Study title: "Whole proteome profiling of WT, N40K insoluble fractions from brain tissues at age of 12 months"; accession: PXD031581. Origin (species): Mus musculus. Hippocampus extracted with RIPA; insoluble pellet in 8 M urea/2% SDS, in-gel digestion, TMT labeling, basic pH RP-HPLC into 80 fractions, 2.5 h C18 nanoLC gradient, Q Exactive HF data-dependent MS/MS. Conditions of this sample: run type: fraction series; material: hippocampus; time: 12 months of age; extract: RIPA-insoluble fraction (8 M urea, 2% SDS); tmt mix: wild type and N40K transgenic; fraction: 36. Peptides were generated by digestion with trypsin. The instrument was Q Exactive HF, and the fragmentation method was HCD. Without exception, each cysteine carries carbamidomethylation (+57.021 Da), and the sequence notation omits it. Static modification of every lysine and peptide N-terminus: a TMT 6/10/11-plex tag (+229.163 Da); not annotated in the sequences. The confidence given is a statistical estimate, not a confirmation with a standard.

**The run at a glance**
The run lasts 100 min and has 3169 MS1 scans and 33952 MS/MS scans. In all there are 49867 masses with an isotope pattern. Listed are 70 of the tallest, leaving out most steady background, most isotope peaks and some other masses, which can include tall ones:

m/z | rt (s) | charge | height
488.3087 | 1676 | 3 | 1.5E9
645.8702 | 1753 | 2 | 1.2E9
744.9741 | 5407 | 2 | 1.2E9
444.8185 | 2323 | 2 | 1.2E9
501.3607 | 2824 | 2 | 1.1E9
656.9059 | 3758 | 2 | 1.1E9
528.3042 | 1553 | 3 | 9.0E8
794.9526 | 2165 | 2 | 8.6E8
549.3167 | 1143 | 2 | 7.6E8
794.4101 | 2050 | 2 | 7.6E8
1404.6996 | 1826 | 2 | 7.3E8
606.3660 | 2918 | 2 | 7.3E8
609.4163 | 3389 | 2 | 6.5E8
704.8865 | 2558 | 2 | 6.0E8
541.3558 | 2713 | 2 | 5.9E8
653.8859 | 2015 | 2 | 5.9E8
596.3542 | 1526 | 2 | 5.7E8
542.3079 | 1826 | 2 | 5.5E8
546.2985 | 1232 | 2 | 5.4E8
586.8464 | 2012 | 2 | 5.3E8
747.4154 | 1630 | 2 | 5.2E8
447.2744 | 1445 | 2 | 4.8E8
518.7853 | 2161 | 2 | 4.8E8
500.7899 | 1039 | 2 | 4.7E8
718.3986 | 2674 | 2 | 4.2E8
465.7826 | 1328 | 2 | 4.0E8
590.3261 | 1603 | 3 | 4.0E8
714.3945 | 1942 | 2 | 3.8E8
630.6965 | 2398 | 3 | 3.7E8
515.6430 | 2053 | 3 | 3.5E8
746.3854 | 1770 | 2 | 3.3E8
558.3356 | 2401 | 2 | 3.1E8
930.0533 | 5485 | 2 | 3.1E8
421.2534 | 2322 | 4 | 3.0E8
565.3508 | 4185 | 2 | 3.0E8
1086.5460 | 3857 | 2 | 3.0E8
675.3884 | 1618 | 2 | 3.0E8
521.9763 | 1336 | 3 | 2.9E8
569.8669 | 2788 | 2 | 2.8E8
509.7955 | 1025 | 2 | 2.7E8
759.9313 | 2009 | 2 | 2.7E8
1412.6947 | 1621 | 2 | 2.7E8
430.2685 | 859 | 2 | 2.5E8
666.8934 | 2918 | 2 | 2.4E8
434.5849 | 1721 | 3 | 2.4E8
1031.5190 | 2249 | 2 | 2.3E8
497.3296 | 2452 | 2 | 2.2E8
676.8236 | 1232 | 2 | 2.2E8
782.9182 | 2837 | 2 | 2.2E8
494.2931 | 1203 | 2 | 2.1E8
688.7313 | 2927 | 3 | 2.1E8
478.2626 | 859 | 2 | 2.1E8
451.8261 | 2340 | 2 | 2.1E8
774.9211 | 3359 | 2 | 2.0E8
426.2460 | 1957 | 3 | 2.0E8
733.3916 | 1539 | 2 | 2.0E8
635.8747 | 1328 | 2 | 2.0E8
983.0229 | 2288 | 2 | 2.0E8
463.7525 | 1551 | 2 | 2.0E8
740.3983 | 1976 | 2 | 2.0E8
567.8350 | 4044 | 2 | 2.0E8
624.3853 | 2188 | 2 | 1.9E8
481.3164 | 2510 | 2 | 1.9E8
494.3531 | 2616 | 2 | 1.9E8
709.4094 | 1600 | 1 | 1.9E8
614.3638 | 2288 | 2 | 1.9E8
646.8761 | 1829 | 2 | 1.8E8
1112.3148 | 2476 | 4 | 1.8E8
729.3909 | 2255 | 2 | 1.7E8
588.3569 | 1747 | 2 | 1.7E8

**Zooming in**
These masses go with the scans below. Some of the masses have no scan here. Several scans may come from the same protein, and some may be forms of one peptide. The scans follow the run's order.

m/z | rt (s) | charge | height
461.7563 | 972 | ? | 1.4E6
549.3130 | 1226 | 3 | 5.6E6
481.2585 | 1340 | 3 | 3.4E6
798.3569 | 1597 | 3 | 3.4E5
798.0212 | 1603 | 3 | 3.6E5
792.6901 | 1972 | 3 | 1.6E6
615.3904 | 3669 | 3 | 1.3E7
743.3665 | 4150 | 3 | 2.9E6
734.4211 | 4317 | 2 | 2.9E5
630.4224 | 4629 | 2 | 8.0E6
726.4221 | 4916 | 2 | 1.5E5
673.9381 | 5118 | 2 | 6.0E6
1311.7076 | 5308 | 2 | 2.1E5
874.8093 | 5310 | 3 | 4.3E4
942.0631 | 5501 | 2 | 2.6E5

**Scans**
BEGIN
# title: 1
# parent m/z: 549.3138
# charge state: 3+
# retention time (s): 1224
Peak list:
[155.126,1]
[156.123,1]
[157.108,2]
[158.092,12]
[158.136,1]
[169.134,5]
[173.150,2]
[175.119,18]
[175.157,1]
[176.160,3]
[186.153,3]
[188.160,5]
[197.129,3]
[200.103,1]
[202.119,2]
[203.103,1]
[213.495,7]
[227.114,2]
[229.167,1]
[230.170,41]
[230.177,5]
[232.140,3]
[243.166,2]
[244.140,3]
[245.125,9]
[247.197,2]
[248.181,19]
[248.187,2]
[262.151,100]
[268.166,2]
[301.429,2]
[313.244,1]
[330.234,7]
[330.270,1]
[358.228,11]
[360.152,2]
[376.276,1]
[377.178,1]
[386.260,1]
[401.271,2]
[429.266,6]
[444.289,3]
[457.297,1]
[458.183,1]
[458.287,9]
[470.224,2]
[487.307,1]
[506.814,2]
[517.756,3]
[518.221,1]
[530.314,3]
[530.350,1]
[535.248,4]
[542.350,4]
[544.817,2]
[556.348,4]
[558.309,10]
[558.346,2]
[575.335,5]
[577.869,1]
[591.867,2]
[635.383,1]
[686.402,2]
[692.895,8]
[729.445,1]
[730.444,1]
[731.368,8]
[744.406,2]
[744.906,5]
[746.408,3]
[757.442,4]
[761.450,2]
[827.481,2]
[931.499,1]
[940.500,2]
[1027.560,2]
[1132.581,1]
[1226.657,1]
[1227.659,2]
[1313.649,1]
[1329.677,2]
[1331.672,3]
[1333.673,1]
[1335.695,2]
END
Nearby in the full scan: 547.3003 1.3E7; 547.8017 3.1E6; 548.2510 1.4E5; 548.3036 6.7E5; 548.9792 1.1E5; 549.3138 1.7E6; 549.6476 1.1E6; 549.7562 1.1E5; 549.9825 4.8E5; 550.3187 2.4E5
ID: QAEKPVASDSR
Posterior probability: 0.99
Other contenders: n/a
Peak identities:
157.108	y1-18
158.092	y1-17
169.134	int(PV-28)
175.119	y1
197.129	int(PV)
230.170	intact tag
244.140	y2-18
245.125	y2-17
262.151	y2
268.166	int(PVA)
330.234	a1
358.228	b1
360.152	y3-17
377.178	y3
401.271	a2
429.266	b2
458.287	b4(2+)
470.224	int(PVASD)
487.307	int(EK)
506.814	b5(2+)
518.221	y5-17
530.314	a3
535.248	y5
544.817	y8(2+)
556.348	b6(2+)
558.309	b3
558.346	int(AEK)
591.867	b7(2+)
635.383	b8(2+)
692.895	b9(2+)
731.368	y7

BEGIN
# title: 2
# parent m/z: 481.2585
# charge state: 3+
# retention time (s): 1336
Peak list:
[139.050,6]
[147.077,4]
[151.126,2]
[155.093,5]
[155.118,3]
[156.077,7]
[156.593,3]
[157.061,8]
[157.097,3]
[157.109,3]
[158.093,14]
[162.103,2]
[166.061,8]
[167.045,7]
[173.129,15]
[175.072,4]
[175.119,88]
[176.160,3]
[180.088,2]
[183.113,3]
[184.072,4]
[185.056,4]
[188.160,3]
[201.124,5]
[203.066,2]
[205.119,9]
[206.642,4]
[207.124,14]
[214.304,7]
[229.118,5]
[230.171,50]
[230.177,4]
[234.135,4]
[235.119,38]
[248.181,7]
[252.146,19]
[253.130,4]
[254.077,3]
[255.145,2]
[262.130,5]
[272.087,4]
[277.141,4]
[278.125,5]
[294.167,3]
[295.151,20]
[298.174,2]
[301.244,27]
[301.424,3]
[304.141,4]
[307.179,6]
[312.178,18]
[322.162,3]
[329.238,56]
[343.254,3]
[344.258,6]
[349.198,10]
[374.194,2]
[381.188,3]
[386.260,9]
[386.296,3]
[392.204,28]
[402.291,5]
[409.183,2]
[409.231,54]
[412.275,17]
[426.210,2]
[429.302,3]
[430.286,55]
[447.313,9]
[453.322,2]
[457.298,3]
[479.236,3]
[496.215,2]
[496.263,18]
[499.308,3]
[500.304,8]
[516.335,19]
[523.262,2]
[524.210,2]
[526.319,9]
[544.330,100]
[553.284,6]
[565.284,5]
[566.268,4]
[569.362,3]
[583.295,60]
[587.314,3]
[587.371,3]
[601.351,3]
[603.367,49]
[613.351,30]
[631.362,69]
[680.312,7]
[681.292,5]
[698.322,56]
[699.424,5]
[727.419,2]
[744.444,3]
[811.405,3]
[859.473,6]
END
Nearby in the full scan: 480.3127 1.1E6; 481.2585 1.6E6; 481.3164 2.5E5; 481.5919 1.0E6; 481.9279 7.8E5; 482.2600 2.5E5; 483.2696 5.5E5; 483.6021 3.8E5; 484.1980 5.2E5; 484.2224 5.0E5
ID: VTNSLDSSPHR
Posterior probability: 0.99
Other contenders: n/a
Peak identities:
147.077	int(SS-28)
156.593	y2(2+)
157.061	int(SS-18)
157.109	y1-18
158.093	y1-17
173.129	int(SL-28)
175.072	int(SS)
175.119	y1
183.113	int(SL-18)
185.056	int(DS-18)
201.124	int(SL)
203.066	int(DS)
205.119	y3(2+)
207.124	int(PH-28)
229.118	int(LD)
230.171	intact tag
235.119	int(PH)
294.167	y2-18
295.151	y2-17
301.244	a1
312.178	y2
329.238	b1
392.204	y3-17
402.291	a2
409.183	int(SSPH)
409.231	y3
412.275	b2-18
430.286	b2
479.236	y4-17
496.263	y4
516.335	a3
526.319	b3-18
544.330	b3
565.284	y5-18
566.268	y5-17
583.295	y5
603.367	a4
613.351	b4-18
631.362	b4
680.312	y6-18
681.292	y6-17
698.322	y6
727.419	b5-17
744.444	b5
811.405	y7
859.473	b6

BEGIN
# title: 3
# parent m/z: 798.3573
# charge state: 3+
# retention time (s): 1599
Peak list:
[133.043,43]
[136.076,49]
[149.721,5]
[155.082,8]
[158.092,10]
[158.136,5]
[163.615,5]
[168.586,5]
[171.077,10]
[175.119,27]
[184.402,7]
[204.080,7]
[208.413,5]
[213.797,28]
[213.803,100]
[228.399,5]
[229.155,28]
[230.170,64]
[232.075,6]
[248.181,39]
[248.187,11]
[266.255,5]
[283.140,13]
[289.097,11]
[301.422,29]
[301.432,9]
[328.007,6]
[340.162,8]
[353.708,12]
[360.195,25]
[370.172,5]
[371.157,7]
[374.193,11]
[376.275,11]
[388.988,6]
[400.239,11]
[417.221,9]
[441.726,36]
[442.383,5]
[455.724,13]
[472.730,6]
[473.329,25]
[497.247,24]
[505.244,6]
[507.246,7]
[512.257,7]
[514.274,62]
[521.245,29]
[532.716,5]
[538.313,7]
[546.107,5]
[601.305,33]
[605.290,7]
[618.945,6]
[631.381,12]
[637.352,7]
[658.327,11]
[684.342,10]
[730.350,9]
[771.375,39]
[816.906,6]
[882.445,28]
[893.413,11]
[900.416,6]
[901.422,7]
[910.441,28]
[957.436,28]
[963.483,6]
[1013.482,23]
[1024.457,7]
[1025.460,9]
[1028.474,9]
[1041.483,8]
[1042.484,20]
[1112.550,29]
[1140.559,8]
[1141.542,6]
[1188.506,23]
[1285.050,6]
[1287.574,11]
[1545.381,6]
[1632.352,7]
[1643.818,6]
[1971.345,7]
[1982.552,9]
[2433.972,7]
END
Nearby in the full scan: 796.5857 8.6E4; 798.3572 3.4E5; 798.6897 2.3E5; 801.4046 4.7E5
ID: RSNCYMVCAGESM[Oxidation]SPGQGR isolated at M+1
Posterior probability: 0.99
Other contenders: n/a
Peak identities:
133.043	imm C(cam)
136.076	imm Y
158.092	y1-17
175.119	y1
230.170	intact tag
283.140	int(PGQ)
289.097	int(CAG)
340.162	int(PGQG)
360.195	y3
370.172	int(SPGQ)
374.193	b4(2+)
417.221	y4
455.724	b5(2+)
497.247	y5-17
514.274	y5
521.245	b6(2+)
601.305	y6
684.342	y7-64
730.350	b4-17
771.375	y8-64
882.445	a5
893.413	b5-17
900.416	y9-64
901.422	y9-64 M+1
910.441	b5
957.436	y10-64
1013.482	a6
1024.457	b6-17
1025.460	b6-17 M+1
1028.474	y11-64
1041.483	b6
1042.484	b6 M+1
1112.550	a7
1140.559	b7
1188.506	y12-64
1287.574	y13-64

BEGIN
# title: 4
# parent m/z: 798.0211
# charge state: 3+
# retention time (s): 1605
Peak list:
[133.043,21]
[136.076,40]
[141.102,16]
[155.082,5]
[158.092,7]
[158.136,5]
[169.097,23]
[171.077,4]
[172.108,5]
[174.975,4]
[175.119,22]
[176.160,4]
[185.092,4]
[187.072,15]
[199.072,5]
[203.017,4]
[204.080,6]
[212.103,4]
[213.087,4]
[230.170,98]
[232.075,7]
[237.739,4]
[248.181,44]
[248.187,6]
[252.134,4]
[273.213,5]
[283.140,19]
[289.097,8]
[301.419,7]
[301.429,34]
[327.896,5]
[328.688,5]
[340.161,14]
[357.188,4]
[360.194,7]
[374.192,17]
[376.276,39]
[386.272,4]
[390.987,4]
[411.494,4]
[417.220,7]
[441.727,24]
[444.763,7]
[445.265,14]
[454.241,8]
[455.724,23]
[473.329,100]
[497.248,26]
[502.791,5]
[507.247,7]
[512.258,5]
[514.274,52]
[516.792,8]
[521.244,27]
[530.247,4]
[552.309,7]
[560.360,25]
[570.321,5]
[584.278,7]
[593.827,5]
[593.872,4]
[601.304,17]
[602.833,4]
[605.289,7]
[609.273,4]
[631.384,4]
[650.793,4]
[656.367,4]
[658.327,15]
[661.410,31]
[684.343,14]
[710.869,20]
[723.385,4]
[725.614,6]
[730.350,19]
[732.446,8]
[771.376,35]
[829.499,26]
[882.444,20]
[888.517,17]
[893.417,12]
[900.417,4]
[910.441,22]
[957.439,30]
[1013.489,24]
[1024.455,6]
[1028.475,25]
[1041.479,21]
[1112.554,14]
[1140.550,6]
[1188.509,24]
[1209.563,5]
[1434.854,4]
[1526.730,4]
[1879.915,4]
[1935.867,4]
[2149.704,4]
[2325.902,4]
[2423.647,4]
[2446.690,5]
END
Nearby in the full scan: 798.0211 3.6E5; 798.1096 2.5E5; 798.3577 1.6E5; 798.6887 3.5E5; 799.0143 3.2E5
ID: RSNCYMVCAGESM[Oxidation]SPGQGR
Posterior probability: 0.99
Other contenders: n/a
Peak identities:
133.043	imm C(cam)
136.076	imm Y
158.092	y1-17
175.119	y1
230.170	intact tag
283.140	int(PGQ)
289.097	int(CAG)
340.161	int(PGQG)
374.192	b4(2+)
386.272	b1
417.220	y4
455.724	b5(2+)
497.248	y5-17
514.274	y5
521.244	b6(2+)
570.321	b3-17
584.278	y6-17
601.304	y6
650.793	b8(2+)
684.343	y7-64
730.350	b4-17
771.376	y8-64
882.444	a5
893.417	b5-17
900.417	y9-64
910.441	b5
957.439	y10-64
1013.489	a6
1024.455	b6-17
1028.475	y11-64
1041.479	b6
1112.554	a7
1140.550	b7
1188.509	y12-64
Apparently also in the isolation window: KEGDGSATTDAAPATSPK, charge 3, m/z 797.77; its peaks: y1 376.276, y2 473.329, y3 560.360, y4 661.410, y5 732.446, y6 829.499, b4 888.517

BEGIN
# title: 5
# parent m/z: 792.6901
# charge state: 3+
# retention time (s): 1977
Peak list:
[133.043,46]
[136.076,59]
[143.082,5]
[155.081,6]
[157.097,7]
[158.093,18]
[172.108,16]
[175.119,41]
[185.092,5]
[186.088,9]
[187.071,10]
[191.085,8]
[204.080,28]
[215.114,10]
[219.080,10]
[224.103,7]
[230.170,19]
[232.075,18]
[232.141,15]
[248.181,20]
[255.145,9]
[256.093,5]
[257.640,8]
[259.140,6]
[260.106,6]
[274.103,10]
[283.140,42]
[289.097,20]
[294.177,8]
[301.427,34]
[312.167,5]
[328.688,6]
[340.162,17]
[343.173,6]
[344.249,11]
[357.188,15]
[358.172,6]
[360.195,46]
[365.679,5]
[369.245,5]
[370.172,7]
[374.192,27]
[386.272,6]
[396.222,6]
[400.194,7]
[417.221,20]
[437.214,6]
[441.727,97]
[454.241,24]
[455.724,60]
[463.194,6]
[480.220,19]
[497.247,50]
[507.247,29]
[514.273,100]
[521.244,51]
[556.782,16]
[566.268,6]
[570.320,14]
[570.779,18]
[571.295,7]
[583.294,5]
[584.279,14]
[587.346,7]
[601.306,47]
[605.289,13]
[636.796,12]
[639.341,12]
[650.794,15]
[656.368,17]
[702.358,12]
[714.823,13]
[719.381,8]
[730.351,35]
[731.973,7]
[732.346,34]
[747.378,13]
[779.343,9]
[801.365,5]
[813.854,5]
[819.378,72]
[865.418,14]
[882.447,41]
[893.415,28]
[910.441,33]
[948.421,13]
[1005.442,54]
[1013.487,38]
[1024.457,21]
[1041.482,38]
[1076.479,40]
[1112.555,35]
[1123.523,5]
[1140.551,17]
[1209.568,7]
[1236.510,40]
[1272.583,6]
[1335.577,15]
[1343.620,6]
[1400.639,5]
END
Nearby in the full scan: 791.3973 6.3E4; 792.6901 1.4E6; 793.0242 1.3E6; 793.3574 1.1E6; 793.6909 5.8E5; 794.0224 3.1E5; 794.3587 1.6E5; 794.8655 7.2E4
Against scan 4, this peptide measures about 15.99 Da lighter. Shared peaks include scan 4's b6, b6(2+), b7, b8(2+), y1, y4, y5 and y6.
ID: RSNCYMVCAGESMSPGQGR
Posterior probability: 0.99
Other contenders: n/a
Peak identities:
133.043	imm C(cam)
136.076	imm Y
155.081	int(PG)
157.097	int(SP-28)
158.093	y1-17
175.119	y1
185.092	int(SP)
186.088	int(GQ)
187.071	int(GE)
191.085	int(SM-28)
204.080	int(CA-28)
215.114	y2-17
219.080	int(SM)
230.170	intact tag
232.075	int(CA)
232.141	y2
256.093	int(GES-18)
257.640	y5(2+)
260.106	int(VC)
274.103	int(GES)
283.140	int(PGQ)
289.097	int(CAG)
294.177	b3(2+)
340.162	int(PGQG)
343.173	y3-17
360.195	y3
365.679	b4-17(2+)
370.172	int(SPGQ)
374.192	b4(2+)
386.272	b1
400.194	y4-17
417.221	y4
455.724	b5(2+)
497.247	y5-17
514.273	y5
521.244	b6(2+)
570.320	b3-17
570.779	b7(2+)
583.294	y6-18
584.279	y6-17
587.346	b3
601.306	y6
650.794	b8(2+)
714.823	b10(2+)
719.381	a4
730.351	b4-17
732.346	y7
747.378	b4
779.343	b11(2+)
801.365	y8-18
813.854	b12-18(2+)
819.378	y8
882.447	a5
893.415	b5-17
910.441	b5
948.421	y9
1005.442	y10
1013.487	a6
1024.457	b6-17
1041.482	b6
1076.479	y11
1112.555	a7
1123.523	b7-17
1140.551	b7
1236.510	y12
1335.577	y13

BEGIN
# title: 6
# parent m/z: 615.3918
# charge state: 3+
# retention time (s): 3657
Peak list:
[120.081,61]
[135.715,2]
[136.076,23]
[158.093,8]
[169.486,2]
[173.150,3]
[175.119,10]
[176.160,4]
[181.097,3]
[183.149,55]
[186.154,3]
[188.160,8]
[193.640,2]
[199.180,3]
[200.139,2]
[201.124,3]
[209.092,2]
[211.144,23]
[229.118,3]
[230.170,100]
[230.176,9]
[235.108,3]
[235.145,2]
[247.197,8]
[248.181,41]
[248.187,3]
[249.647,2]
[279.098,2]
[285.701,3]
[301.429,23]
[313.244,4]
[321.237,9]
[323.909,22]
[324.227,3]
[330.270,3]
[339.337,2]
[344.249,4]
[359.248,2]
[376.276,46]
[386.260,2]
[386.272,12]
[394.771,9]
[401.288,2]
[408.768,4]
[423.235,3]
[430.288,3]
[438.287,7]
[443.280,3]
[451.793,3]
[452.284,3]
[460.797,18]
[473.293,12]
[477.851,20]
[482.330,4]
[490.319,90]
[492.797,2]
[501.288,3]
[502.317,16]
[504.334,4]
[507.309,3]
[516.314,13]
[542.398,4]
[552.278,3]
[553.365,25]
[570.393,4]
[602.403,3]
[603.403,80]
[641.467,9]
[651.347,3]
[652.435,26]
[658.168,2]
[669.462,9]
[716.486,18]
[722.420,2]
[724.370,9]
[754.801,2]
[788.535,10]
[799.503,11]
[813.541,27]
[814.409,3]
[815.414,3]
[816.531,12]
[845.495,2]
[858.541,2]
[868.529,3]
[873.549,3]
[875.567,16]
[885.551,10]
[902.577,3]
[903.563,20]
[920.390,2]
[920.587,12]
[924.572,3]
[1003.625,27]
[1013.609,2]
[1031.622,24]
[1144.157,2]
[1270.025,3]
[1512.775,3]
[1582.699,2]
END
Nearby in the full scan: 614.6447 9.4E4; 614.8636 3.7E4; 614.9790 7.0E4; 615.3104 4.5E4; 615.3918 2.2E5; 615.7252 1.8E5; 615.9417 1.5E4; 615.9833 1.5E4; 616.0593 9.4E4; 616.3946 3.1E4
ID: RLAVFSQPIINK
Posterior probability: 0.99
Other contenders: n/a
Peak identities:
120.081	imm F
183.149	int(PI-28)
193.640	b1(2+)
211.144	int(PI)
230.170	intact tag
235.108	int(FS)
285.701	b3(2+)
324.227	int(PII)
359.248	y1-17
376.276	y1
386.272	b1
408.768	b5(2+)
443.280	b6-18(2+)
452.284	b6(2+)
473.293	y2-17
482.330	b2-17
490.319	y2
507.309	b7-18(2+)
516.314	b7(2+)
542.398	a3
553.365	b3-17
570.393	b3
603.403	y3
641.467	a4
652.435	b4-17
669.462	b4
716.486	y4
788.535	a5
799.503	b5-17
813.541	y5
816.531	b5
875.567	a6
885.551	b6-18
903.563	b6
924.572	y6-17
1003.625	a7
1013.609	b7-18
1031.622	b7

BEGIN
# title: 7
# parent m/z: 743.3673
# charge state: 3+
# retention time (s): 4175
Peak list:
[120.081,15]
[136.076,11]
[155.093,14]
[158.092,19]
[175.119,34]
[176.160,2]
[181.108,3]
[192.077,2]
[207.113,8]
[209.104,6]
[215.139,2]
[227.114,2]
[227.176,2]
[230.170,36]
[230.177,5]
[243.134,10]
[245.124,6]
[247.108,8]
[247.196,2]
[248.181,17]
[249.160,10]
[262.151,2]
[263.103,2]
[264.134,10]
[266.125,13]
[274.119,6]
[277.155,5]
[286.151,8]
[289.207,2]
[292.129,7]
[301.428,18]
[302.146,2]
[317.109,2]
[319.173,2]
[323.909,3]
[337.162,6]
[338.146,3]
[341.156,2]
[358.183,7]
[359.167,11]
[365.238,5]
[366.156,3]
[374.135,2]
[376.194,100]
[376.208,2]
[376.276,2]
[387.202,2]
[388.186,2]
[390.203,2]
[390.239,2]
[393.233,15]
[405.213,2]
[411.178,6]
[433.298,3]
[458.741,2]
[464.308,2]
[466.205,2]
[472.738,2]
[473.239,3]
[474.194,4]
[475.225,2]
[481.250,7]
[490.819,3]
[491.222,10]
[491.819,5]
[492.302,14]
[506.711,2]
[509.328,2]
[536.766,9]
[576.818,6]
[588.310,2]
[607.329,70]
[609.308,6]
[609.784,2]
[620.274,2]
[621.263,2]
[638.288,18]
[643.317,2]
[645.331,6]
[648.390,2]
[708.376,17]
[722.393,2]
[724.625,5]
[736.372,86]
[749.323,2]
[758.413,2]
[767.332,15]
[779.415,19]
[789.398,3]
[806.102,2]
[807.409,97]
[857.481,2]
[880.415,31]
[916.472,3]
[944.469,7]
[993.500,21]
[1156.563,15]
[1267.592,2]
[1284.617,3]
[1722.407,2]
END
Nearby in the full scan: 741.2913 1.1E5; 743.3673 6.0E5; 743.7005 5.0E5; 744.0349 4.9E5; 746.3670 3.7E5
ID: YVDEAHQYILEFDGGSR
Posterior probability: 0.99
Other contenders: n/a
Peak identities:
120.081	imm F
136.076	imm Y
158.092	y1-17
175.119	y1
181.108	int(AH-28)
209.104	int(AH)
215.139	int(LE-28)
227.176	int(IL)
230.170	intact tag
243.134	int(LE)
245.124	y2-17
249.160	int(YI-28)
262.151	y2
263.103	int(FD)
264.134	int(QY-28)
266.125	int(HQ)
277.155	int(YI)
292.129	int(QY)
302.146	y3-17
317.109	int(DGGS)
319.173	y3
337.162	int(AHQ)
338.146	int(EAH)
358.183	y4-18
359.167	y4-17
365.238	a1
376.194	y4
390.203	int(LEF)
390.239	int(YIL)
393.233	b1
405.213	int(QYI)
464.308	a2
466.205	int(EAHQ)
472.738	b6(2+)
474.194	y5-17
491.222	y5
492.302	b2
536.766	b7(2+)
607.329	b3
609.784	b8-17(2+)
620.274	y6-18
621.263	y6-17
638.288	y6
708.376	a4
736.372	b4
749.323	y7-18
767.332	y7
779.415	a5
789.398	b5-18
807.409	b5
880.415	y8
916.472	a6
944.469	b6
993.500	y9
1156.563	y10
1267.592	y11-17
1284.617	y11

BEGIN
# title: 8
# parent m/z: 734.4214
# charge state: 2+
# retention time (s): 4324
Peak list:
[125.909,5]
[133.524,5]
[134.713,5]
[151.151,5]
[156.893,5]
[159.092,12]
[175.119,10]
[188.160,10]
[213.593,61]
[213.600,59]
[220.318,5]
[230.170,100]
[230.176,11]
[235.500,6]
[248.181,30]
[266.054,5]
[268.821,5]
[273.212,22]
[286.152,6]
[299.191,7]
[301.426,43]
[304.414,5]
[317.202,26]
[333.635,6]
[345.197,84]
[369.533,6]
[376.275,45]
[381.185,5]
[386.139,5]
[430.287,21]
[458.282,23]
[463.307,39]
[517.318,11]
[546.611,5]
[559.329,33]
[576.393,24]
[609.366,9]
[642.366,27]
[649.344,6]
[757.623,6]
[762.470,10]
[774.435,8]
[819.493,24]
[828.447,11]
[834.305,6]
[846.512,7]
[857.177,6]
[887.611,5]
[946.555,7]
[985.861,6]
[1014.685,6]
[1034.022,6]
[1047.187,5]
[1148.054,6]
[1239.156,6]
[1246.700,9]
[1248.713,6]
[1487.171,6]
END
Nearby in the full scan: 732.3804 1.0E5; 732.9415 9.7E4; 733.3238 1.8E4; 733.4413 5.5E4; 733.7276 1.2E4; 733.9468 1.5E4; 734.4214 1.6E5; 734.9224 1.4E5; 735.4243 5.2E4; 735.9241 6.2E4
ID: DITM[Oxidation]WLSK
Posterior probability: 0.99
Other contenders: n/a
Peak identities:
159.092	imm W
230.170	intact tag
317.202	a1
345.197	b1
376.275	y1
430.287	a2
458.282	b2
463.307	y2
559.329	b3
576.393	y3
642.366	b4-64
762.470	y4
828.447	b5-64
946.555	y6-64

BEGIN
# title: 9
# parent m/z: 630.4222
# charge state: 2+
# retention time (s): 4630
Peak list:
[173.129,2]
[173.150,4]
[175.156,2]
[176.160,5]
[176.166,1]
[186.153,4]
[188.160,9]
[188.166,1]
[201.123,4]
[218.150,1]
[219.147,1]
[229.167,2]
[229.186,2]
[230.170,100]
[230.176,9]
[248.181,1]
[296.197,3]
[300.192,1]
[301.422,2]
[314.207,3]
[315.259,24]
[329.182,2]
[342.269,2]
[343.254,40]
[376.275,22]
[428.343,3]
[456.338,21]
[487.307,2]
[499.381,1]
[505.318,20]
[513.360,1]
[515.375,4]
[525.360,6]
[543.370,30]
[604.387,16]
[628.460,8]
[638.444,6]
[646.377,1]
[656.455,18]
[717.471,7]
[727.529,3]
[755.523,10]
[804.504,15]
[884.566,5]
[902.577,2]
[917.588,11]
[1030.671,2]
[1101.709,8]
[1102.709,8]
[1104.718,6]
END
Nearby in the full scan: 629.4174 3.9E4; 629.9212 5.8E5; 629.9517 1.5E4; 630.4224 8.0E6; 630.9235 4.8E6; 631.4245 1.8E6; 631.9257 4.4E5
ID: LLSLVEK
Posterior probability: 0.90
Other contenders: LLSIVEK 0.05
These differ only by I and L, which have the same mass.
Peak identities for the leading candidate:
173.129	int(LS-28)
201.123	int(LS)
230.170	intact tag
296.197	int(LSL-18)
300.192	int(SLV)
314.207	int(LSL)
315.259	a1
343.254	b1
376.275	y1
428.343	a2
456.338	b2
487.307	y2-18
505.318	y2
515.375	a3
525.360	b3-18
543.370	b3
604.387	y3
628.460	a4
638.444	b4-18
656.455	b4
717.471	y4
727.529	a5
755.523	b5
804.504	y5
884.566	b6
917.588	y6

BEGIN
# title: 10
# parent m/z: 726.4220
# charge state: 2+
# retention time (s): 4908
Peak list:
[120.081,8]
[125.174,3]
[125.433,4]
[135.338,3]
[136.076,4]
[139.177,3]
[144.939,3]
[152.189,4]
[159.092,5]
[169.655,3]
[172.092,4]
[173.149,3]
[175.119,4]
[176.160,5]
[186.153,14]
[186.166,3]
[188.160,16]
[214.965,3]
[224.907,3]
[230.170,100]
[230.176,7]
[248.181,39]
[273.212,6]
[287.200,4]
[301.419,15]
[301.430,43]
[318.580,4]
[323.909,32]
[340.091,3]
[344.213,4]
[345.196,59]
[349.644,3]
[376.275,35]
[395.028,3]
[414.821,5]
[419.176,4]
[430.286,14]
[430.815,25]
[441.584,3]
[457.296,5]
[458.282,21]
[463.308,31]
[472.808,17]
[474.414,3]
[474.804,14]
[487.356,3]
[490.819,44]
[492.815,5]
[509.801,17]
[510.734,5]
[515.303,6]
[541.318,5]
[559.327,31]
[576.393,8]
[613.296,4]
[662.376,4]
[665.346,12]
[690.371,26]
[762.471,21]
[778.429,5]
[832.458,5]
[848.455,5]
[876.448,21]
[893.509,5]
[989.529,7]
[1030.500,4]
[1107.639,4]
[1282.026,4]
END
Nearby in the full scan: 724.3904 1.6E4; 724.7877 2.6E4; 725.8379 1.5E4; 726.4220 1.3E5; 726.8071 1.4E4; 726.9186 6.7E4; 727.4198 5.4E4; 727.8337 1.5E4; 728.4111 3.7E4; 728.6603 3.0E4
Against scan 8, the neutral mass is about 16.00 Da lighter. The peaks in common include scan 8's b1, b2, b3, y1, y2, y3 and y4.
ID: DITMWLSK
Posterior probability: 0.99
Other contenders: n/a
Peak identities:
159.092	imm W
230.170	intact tag
345.196	b1
376.275	y1
419.176	int(TMW)
430.286	a2
458.282	b2
463.308	y2
541.318	b3-18
559.327	b3
576.393	y3
662.376	a4
690.371	b4
762.471	y4
848.455	a5
876.448	b5
893.509	y5
989.529	b6
1107.639	y7

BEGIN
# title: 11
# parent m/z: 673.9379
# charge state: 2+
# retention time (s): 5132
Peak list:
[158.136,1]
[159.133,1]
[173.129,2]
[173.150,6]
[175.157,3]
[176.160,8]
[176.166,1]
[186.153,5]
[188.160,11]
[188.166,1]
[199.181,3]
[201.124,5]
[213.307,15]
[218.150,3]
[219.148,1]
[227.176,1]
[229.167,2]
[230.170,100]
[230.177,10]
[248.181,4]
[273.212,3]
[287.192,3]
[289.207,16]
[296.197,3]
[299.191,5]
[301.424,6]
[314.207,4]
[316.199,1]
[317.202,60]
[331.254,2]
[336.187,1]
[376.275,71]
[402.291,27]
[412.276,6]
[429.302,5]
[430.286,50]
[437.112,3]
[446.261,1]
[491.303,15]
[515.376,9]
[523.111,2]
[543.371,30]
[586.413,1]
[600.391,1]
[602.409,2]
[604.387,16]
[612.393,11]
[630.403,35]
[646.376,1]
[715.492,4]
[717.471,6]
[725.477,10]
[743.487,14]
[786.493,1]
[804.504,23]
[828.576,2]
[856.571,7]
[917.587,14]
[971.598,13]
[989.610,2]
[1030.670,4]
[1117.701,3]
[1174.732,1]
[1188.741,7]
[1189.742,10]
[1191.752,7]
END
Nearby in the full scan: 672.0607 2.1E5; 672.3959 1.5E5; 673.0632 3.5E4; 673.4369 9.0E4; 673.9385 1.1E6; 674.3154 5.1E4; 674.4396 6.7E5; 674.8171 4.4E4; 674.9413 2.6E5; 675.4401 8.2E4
ID: SIISLLDK
Posterior probability: 0.90
Other contenders: SLLSILDK 0.05
These differ only by I and L, which have the same mass.
Peak identities for the leading candidate:
173.129	int(IS-28)
199.181	int(II-28)
201.124	int(IS)
227.176	int(II)
230.170	intact tag
289.207	a1
296.197	int(IIS-18)
314.207	int(IIS)
317.202	b1
376.275	y1
402.291	a2
412.276	b2-18
430.286	b2
491.303	y2
515.376	a3
543.371	b3
602.409	a4
604.387	y3
612.393	b4-18
630.403	b4
715.492	a5
717.471	y4
725.477	b5-18
743.487	b5
786.493	y5-18
804.504	y5
828.576	a6
856.571	b6
917.587	y6
971.598	b7
1030.670	y7

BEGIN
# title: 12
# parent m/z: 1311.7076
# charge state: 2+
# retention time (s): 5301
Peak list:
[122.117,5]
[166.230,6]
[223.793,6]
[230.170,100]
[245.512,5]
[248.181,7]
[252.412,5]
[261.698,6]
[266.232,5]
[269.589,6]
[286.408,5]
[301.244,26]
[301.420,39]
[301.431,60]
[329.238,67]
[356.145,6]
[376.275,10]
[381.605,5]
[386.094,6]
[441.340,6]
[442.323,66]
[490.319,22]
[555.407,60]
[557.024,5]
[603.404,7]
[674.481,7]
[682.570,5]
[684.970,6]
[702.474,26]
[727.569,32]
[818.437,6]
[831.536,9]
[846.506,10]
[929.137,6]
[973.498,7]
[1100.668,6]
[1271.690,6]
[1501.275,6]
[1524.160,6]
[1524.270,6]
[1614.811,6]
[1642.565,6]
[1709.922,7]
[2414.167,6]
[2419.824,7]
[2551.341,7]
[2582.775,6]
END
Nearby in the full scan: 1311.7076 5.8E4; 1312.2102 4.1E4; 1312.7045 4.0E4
ID: VLLFQTQSPEEM[Oxidation]QGWINK
Posterior probability: 0.90
Other contenders: n/a
Peak identities:
230.170	intact tag
301.244	a1
329.238	b1
356.145	int(PEE)
376.275	y1
442.323	b2
490.319	y2
555.407	b3
603.404	y3
674.481	a4
702.474	b4
846.506	y5

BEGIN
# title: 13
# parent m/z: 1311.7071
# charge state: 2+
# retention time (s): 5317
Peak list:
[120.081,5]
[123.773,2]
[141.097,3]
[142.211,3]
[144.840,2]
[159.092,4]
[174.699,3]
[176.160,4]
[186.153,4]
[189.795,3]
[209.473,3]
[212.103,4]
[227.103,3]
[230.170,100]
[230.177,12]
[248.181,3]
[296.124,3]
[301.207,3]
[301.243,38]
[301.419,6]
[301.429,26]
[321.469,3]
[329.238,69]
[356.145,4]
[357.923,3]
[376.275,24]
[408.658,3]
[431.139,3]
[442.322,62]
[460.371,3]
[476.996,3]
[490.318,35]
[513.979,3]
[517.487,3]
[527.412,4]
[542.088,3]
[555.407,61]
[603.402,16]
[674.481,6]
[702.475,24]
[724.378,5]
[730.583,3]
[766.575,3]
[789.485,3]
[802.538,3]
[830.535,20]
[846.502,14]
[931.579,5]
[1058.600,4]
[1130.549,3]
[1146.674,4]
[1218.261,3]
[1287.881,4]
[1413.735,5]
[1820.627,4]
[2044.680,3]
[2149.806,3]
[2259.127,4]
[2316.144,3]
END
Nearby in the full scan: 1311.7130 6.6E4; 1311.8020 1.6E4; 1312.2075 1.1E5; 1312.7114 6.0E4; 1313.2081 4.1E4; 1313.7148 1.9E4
The same precursor as scan 12 and at about the same time. Shared peaks include that scan's b1, b2, b3, b4, y1, y2, y3 and y5.
ID: VLLFQTQSPEEM[Oxidation]QGWINK
Posterior probability: 0.99
Other contenders: n/a
Peak identities:
120.081	imm F
159.092	imm W
227.103	int(PE)
230.170	intact tag
301.243	a1
329.238	b1
356.145	int(PEE)
376.275	y1
442.322	b2
490.318	y2
527.412	a3
555.407	b3
603.402	y3
674.481	a4
702.475	b4
789.485	y4
802.538	a5
830.535	b5
846.502	y5
931.579	b6
1146.674	b8

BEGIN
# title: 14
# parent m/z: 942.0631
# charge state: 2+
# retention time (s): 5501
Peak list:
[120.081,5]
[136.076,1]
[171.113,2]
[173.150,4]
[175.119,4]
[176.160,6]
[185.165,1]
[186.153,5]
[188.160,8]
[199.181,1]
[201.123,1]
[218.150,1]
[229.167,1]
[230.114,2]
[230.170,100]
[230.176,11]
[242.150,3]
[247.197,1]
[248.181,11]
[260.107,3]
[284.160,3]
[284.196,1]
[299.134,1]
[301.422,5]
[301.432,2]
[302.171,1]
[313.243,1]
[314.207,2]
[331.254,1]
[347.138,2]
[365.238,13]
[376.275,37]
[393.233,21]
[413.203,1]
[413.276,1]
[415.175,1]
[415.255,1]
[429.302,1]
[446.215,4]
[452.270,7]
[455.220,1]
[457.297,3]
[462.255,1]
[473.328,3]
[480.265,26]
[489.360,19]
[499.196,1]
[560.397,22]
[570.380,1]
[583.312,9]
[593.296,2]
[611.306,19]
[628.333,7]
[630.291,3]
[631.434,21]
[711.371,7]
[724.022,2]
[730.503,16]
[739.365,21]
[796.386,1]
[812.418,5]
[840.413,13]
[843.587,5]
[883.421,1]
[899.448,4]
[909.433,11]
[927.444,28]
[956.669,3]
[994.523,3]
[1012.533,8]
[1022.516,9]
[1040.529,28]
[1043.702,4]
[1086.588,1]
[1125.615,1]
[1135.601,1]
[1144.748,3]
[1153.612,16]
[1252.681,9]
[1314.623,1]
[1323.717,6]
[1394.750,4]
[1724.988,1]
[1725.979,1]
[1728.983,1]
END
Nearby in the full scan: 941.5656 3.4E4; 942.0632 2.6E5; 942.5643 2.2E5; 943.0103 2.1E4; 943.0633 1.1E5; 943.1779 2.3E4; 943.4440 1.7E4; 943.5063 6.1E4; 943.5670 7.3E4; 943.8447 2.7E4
ID: YSMQTSLIVAALK
Posterior probability: 0.99
Other contenders: n/a
Peak identities:
136.076	imm Y
171.113	int(VA)
201.123	int(SL)
230.114	int(QT)
230.170	intact tag
242.150	int(VAA)
260.107	int(MQ)
284.160	int(TSL-18)
284.196	int(IVA)
302.171	int(TSL)
314.207	int(SLI)
347.138	int(SMQ)
365.238	a1
376.275	y1
393.233	b1
413.276	int(SLIV)
415.255	int(TSLI)
452.270	a2
462.255	b2-18
480.265	b2
489.360	y2
560.397	y3
583.312	a3
593.296	b3-18
611.306	b3
631.434	y4
711.371	a4
730.503	y5
739.365	b4
812.418	a5
840.413	b5
843.587	y6
899.448	a6
909.433	b6-18
927.444	b6
956.669	y7
1012.533	a7
1022.516	b7-18
1040.529	b7
1043.702	y8
1125.615	a8
1135.601	b8-18
1144.748	y9
1153.612	b8
1252.681	b9
1323.717	b10
1394.750	b11

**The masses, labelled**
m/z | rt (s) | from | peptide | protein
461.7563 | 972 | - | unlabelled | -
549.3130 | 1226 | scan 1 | QAEKPVASDSR | Ryr2
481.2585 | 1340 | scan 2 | VTNSLDSSPHR | Ryr2
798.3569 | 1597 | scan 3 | RSNCYMVCAGESM[Oxidation]SPGQGR isolated at M+1 | Ryr2
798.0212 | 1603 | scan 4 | RSNCYMVCAGESM[Oxidation]SPGQGR | Ryr2
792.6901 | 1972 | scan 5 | RSNCYMVCAGESMSPGQGR | Ryr2
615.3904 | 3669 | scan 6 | RLAVFSQPIINK | Ryr2
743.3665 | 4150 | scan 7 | YVDEAHQYILEFDGGSR | Ryr2
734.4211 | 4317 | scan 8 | DITM[Oxidation]WLSK | Ryr2
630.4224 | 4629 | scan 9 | LLSLVEK | Ryr2 (or a close relative)
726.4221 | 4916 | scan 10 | DITMWLSK | Ryr2
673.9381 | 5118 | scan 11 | SIISLLDK | Ryr2 (or a close relative)
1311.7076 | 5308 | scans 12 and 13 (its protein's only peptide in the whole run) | VLLFQTQSPEEM[Oxidation]QGWINK | Psd3 (rests on one peptide)
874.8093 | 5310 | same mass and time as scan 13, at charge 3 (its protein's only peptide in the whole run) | VLLFQTQSPEEM[Oxidation]QGWINK | Psd3 (rests on one peptide)
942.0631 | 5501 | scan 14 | YSMQTSLIVAALK | Ryr2

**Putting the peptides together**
- Scans 1, 2, 3, 4, 5, 6, 7, 8, 9, 10, 11 and 14: 9 peptides of Ryanodine receptor 2 (Ryr2, E9Q401). These scans cover residues 596-603, 1246-1253, 1482-1500, 2028-2034, 2042-2052, 2931-2947, 3297-3308, 3458-3470 and 4542-4552 of its 4966 residues. 2 of the peptides could also come from a close relative.